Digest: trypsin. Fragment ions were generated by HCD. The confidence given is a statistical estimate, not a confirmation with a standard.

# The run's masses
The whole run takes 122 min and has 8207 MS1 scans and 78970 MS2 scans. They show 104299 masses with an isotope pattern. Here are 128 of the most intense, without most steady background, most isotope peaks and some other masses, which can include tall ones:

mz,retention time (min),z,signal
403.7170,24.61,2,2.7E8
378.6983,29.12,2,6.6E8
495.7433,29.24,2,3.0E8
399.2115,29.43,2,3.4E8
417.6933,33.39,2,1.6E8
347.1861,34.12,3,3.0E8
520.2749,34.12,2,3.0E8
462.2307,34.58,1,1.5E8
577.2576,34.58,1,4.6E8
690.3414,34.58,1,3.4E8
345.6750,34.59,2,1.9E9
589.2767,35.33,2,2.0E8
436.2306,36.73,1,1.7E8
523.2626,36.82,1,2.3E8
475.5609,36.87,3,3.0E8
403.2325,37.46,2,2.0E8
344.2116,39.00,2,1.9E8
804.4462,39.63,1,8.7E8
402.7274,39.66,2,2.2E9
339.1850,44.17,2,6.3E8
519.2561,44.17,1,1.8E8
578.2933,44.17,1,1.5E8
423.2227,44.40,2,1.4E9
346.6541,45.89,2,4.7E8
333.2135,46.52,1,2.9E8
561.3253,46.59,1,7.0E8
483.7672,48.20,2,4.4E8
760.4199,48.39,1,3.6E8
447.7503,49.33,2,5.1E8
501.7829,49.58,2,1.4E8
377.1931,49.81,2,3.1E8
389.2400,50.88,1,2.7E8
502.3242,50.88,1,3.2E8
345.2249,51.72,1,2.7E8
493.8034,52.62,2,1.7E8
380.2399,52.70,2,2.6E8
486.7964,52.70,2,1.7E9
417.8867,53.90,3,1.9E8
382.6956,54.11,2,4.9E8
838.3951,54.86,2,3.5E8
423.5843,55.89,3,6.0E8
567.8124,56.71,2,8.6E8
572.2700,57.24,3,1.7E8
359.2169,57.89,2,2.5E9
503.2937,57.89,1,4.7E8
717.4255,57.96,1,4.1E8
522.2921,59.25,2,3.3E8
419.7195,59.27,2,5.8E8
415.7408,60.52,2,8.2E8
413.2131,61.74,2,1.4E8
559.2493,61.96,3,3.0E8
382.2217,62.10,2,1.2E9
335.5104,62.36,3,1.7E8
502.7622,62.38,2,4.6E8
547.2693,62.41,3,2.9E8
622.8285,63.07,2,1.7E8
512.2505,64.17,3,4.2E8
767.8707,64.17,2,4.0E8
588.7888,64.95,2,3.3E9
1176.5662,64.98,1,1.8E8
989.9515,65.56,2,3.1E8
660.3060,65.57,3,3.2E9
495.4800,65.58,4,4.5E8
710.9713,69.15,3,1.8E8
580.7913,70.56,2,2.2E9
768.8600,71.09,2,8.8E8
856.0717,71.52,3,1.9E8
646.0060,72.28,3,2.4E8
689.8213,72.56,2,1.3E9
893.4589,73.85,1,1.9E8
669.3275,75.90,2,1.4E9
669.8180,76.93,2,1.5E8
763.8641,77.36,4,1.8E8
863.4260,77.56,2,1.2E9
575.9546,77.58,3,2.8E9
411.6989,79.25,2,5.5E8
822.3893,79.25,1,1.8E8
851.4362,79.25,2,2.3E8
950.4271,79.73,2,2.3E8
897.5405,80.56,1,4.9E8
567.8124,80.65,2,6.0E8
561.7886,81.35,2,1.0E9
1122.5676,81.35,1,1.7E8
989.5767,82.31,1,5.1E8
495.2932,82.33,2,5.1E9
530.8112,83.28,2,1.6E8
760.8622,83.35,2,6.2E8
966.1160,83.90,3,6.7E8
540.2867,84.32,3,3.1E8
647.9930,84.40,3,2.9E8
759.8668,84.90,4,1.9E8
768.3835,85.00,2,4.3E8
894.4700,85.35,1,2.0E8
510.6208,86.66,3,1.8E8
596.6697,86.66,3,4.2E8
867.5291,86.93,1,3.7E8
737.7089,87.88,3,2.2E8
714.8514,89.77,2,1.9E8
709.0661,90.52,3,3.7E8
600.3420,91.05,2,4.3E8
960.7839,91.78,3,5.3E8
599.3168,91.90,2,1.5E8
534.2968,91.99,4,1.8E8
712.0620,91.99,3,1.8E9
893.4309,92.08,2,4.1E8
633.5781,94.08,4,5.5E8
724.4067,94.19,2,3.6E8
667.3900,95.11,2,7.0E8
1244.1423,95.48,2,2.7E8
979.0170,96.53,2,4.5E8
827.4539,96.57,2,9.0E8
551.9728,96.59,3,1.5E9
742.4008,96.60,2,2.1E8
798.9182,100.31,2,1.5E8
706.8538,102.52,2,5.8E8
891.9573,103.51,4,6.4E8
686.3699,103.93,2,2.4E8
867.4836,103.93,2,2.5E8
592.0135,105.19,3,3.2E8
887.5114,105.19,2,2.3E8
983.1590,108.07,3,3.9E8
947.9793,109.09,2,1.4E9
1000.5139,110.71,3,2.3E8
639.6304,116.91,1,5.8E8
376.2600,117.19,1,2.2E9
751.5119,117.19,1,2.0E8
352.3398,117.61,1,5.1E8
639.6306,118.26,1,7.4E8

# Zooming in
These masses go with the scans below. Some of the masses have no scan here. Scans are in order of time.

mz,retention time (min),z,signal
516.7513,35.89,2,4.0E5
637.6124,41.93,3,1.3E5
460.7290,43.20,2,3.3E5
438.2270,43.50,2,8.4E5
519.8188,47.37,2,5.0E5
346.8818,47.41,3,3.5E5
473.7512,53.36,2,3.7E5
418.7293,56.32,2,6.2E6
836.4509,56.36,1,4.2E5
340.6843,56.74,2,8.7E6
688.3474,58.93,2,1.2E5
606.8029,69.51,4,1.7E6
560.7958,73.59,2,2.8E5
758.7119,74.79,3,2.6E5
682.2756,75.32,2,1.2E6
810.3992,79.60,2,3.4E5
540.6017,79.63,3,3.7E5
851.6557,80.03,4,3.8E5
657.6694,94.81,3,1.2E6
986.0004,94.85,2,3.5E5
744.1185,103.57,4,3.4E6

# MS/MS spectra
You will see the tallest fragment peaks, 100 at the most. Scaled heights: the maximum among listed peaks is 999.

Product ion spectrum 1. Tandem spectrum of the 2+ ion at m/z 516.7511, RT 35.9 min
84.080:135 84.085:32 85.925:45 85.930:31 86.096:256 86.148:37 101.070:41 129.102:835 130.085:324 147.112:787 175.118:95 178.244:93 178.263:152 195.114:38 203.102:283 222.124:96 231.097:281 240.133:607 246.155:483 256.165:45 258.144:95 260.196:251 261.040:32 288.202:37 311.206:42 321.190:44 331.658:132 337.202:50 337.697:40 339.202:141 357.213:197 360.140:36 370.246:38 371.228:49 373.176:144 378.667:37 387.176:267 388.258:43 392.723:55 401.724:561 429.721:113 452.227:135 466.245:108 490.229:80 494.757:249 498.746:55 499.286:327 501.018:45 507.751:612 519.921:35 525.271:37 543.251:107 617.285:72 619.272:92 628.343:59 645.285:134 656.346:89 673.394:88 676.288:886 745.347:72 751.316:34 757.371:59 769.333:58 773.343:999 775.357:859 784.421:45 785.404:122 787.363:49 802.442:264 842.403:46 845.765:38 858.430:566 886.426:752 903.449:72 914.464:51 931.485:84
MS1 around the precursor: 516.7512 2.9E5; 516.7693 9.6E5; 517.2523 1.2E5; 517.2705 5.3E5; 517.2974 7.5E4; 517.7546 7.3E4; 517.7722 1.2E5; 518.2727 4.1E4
Labelled peaks: Imm-K-NH3 84.080, y1 175.118, b2-H2O 240.133, y2 246.155, b2 258.144, b3-H2O 339.202, b3 357.213, y8^2 452.227, y4 490.229, precursor-H2O^2 507.751, b5-H2O 525.271, y5 619.272, y6 676.288, b7-H2O 769.333, y7 775.357, y8-NH3 886.426, y8 903.449
Match: EKVGEEDAR - 0.99

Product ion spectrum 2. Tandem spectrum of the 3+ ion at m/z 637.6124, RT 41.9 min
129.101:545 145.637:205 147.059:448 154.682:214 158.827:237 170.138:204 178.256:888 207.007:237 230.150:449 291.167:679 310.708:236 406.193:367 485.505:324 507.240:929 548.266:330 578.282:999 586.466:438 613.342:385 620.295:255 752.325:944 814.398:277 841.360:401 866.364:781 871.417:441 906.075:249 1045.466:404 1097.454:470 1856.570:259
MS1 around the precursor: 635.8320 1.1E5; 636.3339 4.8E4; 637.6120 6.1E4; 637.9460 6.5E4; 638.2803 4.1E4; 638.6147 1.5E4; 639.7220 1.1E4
Labelled peaks: y1-H2O 129.101, b2 230.150, y3 291.167, y4 406.193, y5 507.240, y6 578.282, y7 752.325, b7 814.398, y8 866.364, b8 871.417, b9 1045.466, y10 1097.454
Match: KTPTQEEGC[+71.0371]NC[+71.0371]ATDSGK - 0.90

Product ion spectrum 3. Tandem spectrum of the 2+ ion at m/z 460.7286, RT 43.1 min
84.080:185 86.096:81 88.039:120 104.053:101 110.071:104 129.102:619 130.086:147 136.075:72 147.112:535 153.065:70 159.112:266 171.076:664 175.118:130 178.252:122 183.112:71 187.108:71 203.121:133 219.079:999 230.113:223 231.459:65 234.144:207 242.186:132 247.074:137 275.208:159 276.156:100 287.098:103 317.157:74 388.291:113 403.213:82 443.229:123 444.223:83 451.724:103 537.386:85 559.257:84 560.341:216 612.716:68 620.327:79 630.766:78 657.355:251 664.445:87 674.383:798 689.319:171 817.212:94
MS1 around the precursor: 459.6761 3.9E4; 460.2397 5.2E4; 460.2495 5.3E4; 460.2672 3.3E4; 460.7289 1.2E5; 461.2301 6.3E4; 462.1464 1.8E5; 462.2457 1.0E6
Labelled peaks: Imm-K-NH3 84.080, Imm-L/I 86.096, a1 88.039, Imm-M 104.053, y1-H2O 129.102, y1-NH3 130.086, y1 147.112, a2 219.079, int(LK) 242.186, b2 247.074, y2 275.208, int(NGD) 287.098, y3 388.291, y7^2 403.213, precursor-H2O^2 451.724, y5 560.341, y6-NH3 657.355, y6 674.383
Match: DMNGDLKK - 0.99

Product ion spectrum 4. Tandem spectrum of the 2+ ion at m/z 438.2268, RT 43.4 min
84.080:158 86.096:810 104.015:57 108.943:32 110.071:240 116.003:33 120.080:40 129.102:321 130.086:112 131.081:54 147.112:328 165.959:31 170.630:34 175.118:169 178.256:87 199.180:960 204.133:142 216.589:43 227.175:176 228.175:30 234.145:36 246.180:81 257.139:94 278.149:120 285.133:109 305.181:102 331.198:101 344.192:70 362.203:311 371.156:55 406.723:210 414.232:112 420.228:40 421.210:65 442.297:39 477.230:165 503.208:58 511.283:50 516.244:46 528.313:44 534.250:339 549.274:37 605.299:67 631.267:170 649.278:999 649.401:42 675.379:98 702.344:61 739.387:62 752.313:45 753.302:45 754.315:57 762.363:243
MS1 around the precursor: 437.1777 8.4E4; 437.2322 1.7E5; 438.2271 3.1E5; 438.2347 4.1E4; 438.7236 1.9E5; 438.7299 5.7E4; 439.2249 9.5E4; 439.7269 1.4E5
Labelled peaks: Imm-K-NH3 84.080, Imm-L/I 86.096, y1-H2O 129.102, y1-NH3 130.086, y1 147.112, a2 199.180, y2 204.133, b2 227.175, y3 305.181, y4-H2O 344.192, y4 362.203, y5 477.230, y6-H2O 516.244, y6 534.250, y7-H2O 631.267, y7 649.278, y8 762.363
Match: IIDGN[Deamidated]GTGK - 0.99

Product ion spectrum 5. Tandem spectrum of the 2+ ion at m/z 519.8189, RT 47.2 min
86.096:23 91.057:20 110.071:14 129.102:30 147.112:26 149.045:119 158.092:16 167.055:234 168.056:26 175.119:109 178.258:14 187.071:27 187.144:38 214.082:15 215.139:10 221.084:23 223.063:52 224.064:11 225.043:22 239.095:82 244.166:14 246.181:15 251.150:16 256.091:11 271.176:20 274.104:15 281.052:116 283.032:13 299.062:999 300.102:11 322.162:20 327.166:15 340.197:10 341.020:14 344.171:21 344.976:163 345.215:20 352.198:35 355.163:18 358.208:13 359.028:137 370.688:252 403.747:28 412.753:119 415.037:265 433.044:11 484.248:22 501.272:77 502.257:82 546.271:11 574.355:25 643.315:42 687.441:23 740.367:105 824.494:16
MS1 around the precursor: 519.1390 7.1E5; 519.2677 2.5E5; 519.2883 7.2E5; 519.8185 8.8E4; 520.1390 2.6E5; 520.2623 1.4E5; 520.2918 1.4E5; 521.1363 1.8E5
Labelled peaks: Imm-L/I 86.096, Imm-H 110.071, y1-H2O 129.102, y1 147.112, a2 187.144, b2 215.139, y3 345.215, b3 352.198, y7-H2O^2 403.747, y7^2 412.753, y5 574.355, y6 687.441, y7 824.494
Match: TIHLTKPTK - 0.90

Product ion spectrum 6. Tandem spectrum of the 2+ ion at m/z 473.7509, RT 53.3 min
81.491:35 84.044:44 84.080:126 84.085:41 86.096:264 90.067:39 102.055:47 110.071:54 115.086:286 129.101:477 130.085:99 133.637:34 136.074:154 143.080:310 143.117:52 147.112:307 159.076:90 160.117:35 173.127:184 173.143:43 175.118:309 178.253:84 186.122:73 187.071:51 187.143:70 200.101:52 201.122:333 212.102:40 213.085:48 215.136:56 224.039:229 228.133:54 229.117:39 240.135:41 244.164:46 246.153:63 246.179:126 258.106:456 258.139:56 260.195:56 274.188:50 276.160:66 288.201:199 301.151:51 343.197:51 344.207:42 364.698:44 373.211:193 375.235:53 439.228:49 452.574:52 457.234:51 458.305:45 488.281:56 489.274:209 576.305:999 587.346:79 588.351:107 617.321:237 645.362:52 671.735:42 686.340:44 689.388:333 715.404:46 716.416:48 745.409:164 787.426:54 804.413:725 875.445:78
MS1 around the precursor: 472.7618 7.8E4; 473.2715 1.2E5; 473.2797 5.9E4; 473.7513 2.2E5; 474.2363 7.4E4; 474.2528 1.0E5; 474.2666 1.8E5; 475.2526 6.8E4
Labelled peaks: Imm-L/I 86.096, a2 115.086, b2 143.080, int(AD-CO) 159.076, int(IS-CO) 173.127, y1 175.118, int(AD) 187.071, int(IS) 201.122, int(DI) 229.117, b3 258.106, y3 375.235, y4 489.274, y5 576.305, y6 689.388, y7 804.413, y8 875.445
Match: AADISNVTR - 0.99

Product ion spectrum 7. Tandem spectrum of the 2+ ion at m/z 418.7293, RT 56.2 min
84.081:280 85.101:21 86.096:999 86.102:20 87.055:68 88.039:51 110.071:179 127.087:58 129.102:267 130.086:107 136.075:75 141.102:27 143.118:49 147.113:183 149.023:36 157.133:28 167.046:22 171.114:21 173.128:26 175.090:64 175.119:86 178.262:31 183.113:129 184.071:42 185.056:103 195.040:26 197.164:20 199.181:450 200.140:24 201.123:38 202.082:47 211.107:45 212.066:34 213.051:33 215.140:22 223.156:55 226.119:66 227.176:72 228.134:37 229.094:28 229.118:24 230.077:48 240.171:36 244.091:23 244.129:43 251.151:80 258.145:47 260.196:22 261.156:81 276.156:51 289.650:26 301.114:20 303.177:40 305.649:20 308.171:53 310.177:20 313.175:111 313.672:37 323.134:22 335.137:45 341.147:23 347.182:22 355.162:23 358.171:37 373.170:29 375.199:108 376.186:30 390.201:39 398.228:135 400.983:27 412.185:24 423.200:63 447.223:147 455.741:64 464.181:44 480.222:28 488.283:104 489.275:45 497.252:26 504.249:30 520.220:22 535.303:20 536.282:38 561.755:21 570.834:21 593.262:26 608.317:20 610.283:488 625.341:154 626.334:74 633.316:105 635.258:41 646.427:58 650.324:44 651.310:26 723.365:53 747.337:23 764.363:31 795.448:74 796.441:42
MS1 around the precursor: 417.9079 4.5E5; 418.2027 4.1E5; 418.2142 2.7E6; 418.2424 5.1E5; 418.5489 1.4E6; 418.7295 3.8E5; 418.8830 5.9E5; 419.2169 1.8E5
Labelled peaks: Imm-K-NH3 84.081, Imm-L/I 86.096, Imm-N 87.055, y1-H2O 129.102, y1-NH3 130.086, Imm-Y 136.075, y1 147.113, a2 199.181, b2 227.176, y2-H2O 258.145, y2 276.156, int(GNE) 301.114, y5^2 305.649, int(YGN) 335.137, y3-NH3 373.170, y3 390.201, y4 447.223, int(YGNE) 464.181, y5-NH3 593.262, y5 610.283, y6 723.365
Match: LIYGNEK - 0.95

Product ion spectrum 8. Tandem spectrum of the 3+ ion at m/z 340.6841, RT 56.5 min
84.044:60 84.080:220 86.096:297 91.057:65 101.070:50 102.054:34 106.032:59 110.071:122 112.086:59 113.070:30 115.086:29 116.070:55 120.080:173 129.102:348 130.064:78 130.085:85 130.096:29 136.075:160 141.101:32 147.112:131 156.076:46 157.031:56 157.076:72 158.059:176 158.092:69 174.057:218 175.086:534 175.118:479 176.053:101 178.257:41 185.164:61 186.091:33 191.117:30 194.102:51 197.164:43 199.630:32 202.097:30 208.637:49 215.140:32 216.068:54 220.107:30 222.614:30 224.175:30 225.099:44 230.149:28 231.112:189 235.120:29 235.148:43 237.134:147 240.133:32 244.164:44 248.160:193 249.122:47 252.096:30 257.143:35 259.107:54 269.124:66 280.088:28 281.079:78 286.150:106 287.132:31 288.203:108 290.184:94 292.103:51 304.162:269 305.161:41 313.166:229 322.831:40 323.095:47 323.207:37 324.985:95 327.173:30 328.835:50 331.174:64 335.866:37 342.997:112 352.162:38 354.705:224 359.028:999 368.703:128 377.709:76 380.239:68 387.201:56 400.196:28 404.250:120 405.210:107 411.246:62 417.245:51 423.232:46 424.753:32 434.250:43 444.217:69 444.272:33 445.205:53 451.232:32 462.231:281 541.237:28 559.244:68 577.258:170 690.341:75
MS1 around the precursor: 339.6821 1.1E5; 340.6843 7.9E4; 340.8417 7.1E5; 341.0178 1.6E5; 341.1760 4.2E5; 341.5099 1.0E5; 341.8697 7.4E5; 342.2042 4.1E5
Labelled peaks: none
Match: not identified

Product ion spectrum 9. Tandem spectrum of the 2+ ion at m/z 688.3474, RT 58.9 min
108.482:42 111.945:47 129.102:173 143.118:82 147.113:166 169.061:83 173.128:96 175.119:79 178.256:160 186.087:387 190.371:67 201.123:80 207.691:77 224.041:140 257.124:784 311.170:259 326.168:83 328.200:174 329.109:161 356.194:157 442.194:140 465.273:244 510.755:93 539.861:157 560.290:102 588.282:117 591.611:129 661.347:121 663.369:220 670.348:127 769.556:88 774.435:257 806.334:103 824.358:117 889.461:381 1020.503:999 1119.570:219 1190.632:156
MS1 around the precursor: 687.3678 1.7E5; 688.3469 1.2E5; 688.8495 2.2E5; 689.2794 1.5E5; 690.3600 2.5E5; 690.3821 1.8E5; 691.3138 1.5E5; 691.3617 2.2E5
Labelled peaks: y1-H2O 129.102, y1 147.113, b2-NH3 169.061, b2 186.087, b3 257.124, a4 328.200, b4 356.194, y9^2 510.755, y10^2 560.290, y7 774.435, y8 889.461, y9 1020.503, y10 1119.570
Match: ANAVMDGEVDVKK - 0.99

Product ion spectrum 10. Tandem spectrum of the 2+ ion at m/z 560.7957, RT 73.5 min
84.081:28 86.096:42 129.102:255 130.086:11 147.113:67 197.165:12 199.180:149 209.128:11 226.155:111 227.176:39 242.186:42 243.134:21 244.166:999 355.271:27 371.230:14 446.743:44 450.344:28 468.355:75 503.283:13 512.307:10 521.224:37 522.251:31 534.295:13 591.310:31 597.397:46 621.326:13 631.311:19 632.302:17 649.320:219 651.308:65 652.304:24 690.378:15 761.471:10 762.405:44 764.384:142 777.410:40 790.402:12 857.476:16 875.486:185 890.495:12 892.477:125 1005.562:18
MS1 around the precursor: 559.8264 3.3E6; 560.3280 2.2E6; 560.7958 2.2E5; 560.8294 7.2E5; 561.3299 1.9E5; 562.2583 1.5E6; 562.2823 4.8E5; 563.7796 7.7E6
Labelled peaks: Imm-K-NH3 84.081, Imm-L/I 86.096, y1-H2O 129.102, y1-NH3 130.086, y1 147.113, y2-H2O 226.155, b2 243.134, y2 244.166, int(LEK) 371.230, y4 522.251, y5 621.326, b6 762.405
Match: ELEKVYDPK - 0.85

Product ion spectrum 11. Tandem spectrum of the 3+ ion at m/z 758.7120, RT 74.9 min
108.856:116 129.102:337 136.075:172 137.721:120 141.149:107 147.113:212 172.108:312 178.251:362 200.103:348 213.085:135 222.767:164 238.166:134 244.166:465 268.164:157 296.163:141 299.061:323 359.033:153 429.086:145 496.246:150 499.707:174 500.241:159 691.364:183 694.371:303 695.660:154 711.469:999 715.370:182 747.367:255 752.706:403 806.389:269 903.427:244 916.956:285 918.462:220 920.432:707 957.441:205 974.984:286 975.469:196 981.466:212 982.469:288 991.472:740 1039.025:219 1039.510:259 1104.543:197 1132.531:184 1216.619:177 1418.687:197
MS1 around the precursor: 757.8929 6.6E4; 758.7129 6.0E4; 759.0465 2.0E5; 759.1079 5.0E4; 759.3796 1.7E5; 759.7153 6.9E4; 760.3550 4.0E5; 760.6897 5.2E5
Labelled peaks: y1-H2O 129.102, y1 147.113, a2 172.108, b2 200.103, b3-NH3 296.163, y9^2 496.246, y6 691.364, precursor-H2O^3 752.706, y7 806.389, y17^2 916.956, y8 920.432, y18^2 981.466, y9 991.472, y10 1104.543, y13 1418.687
Match: QAIETANKADQLANDTENSLK - 0.99

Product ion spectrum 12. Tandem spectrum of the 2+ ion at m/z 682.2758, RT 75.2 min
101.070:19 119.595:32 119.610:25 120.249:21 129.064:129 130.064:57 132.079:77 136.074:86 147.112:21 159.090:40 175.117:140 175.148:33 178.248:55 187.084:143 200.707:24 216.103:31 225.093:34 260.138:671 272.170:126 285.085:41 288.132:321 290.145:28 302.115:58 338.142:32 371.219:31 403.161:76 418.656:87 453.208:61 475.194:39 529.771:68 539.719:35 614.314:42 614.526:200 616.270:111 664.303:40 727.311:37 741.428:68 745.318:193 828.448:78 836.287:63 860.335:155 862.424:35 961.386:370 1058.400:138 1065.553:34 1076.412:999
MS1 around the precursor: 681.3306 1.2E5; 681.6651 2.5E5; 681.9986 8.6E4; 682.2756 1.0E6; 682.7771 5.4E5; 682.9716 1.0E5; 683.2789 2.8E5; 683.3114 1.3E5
Labelled peaks: Imm-Y 136.074, Imm-W 159.090, y1 175.117, a2 260.138, b2 288.132, y2 290.145, int(WD) 302.115, b3 403.161, y3 453.208, y4 616.270, y5-H2O 727.311, y5 745.318, y6 860.335, y7 961.386, y8-H2O 1058.400, y8 1076.412
Match: TWDTDEYYDR - 0.99

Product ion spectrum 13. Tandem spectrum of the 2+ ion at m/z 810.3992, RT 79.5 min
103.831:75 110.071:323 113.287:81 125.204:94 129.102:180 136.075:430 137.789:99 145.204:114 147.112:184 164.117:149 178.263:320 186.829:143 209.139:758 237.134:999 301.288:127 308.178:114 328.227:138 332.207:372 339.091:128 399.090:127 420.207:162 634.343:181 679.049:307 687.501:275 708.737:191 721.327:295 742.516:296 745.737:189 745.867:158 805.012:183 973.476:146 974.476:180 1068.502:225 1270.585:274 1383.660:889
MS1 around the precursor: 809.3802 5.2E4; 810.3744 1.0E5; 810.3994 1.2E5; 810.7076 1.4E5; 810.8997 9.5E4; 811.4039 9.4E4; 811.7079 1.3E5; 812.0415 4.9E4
Labelled peaks: Imm-H 110.071, y1-H2O 129.102, y1 147.112, a2 209.139, b2 237.134, b3-H2O 332.207, y4 420.207, y6 634.343, y10 1068.502, y12 1270.585, y13 1383.660
Match: HVLSDTGFETLTGDK - 0.90

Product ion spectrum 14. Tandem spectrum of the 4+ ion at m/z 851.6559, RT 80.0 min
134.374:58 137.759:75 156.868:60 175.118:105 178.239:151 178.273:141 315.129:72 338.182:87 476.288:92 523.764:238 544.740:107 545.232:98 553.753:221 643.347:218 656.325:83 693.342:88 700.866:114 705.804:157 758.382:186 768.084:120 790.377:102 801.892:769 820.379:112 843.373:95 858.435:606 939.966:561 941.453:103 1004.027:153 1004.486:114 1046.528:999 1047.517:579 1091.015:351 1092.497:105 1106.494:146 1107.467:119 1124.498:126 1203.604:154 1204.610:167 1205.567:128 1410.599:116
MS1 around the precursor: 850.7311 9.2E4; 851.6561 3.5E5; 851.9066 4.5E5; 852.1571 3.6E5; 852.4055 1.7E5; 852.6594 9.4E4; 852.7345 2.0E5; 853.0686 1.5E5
Labelled peaks: y1 175.118, b10-H2O^2 553.753, y11^2 643.347, b6 693.342, y12^2 700.866, y13^2 758.382, y14^2 801.892, y15^2 858.435, y16^2 939.966, y18^2 1047.517, y19^2 1091.015, b10-H2O 1106.494, b10-NH3 1107.467, b10 1124.498, b11-H2O 1205.567
Match: VNNDHINESTVSSQYLSDDNELSLRPATER - 0.90

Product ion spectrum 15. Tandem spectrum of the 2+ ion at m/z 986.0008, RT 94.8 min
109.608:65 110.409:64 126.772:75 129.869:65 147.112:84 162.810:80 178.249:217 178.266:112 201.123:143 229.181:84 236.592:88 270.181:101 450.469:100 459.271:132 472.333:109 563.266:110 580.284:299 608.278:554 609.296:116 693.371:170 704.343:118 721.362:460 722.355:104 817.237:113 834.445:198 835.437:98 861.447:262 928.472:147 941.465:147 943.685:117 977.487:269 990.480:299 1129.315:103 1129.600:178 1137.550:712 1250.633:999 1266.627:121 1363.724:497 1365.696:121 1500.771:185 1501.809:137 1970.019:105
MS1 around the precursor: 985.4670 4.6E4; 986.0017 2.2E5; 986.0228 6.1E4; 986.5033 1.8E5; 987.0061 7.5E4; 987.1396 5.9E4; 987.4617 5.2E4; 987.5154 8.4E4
Labelled peaks: a2 201.123, y4 459.271, a5 580.284, b5 608.278, a6 693.371, b6-NH3 704.343, b6 721.362, b7 834.445, y8 861.447, y16^2 928.472, precursor-NH3^2 977.487, y9 990.480, y10 1137.550, y11 1250.633, y12 1363.724, b12-H2O 1365.696, y13 1500.771
Match: DLQNHLLFETATEVANR - 0.99

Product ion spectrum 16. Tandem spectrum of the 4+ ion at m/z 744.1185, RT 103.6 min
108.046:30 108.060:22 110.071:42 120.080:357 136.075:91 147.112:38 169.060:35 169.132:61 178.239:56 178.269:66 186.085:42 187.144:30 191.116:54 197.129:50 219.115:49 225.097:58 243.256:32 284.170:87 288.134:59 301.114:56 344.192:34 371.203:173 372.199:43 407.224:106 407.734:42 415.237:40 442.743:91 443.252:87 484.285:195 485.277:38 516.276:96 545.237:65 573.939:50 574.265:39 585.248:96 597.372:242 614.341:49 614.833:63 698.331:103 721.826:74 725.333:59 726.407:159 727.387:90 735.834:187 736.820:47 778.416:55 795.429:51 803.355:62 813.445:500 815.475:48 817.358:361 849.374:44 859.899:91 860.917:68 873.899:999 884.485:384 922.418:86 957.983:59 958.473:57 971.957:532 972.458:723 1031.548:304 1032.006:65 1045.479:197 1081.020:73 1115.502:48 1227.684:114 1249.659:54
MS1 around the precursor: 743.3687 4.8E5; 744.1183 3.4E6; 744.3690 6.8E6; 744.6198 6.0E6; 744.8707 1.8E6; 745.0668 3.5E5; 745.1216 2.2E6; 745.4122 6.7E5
Labelled peaks: Imm-H 110.071, Imm-F 120.080, Imm-Y 136.075, y1 147.112, b2-NH3 169.060, int(PV-CO) 169.132, b2 186.085, int(PV) 197.129, int(SH) 225.097, y2 284.170, b3 301.114, y3 371.203, y7^2 407.224, y8^2 442.743, int(SEIL) 443.252, y4 484.285, y9^2 516.276, b15^3 545.237, b5 585.248, y5 597.372, y11^2 614.341, b6 698.331, y6 726.407, b14^2 735.834, y7-H2O 795.429, y7 813.445, b15^2 817.358, b16^2 873.899, y8 884.485, b17^2 922.418, y17-NH3^2 957.983, b18^2 971.957, b18^2+i 972.458, y9 1031.548, b19^2 1045.479, b20^2 1081.020, b21-H2O^2 1115.502, y11 1227.684
Match: GQDFHIAGESYAGHYIPVFASEILSHK - 0.99

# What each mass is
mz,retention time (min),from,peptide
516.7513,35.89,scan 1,EKVGEEDAR
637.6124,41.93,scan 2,KTPTQEEGC[+71.0371]NC[+71.0371]ATDSGK
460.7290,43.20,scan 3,DMNGDLKK
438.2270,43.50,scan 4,IIDGN[Deamidated]GTGK
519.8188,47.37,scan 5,TIHLTKPTK
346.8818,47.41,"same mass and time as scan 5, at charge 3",TIHLTKPTK
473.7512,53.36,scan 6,AADISNVTR
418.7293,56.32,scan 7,LIYGNEK
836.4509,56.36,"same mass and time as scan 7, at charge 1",LIYGNEK
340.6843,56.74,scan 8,unassigned
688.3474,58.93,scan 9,ANAVMDGEVDVKK
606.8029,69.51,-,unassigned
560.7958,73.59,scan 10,ELEKVYDPK
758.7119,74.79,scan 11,QAIETANKADQLANDTENSLK
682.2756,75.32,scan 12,TWDTDEYYDR
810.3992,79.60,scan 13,HVLSDTGFETLTGDK
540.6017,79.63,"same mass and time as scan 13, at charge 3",HVLSDTGFETLTGDK
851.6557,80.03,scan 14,VNNDHINESTVSSQYLSDDNELSLRPATER
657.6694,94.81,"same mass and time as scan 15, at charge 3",DLQNHLLFETATEVANR
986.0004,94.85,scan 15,DLQNHLLFETATEVANR
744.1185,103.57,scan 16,GQDFHIAGESYAGHYIPVFASEILSHK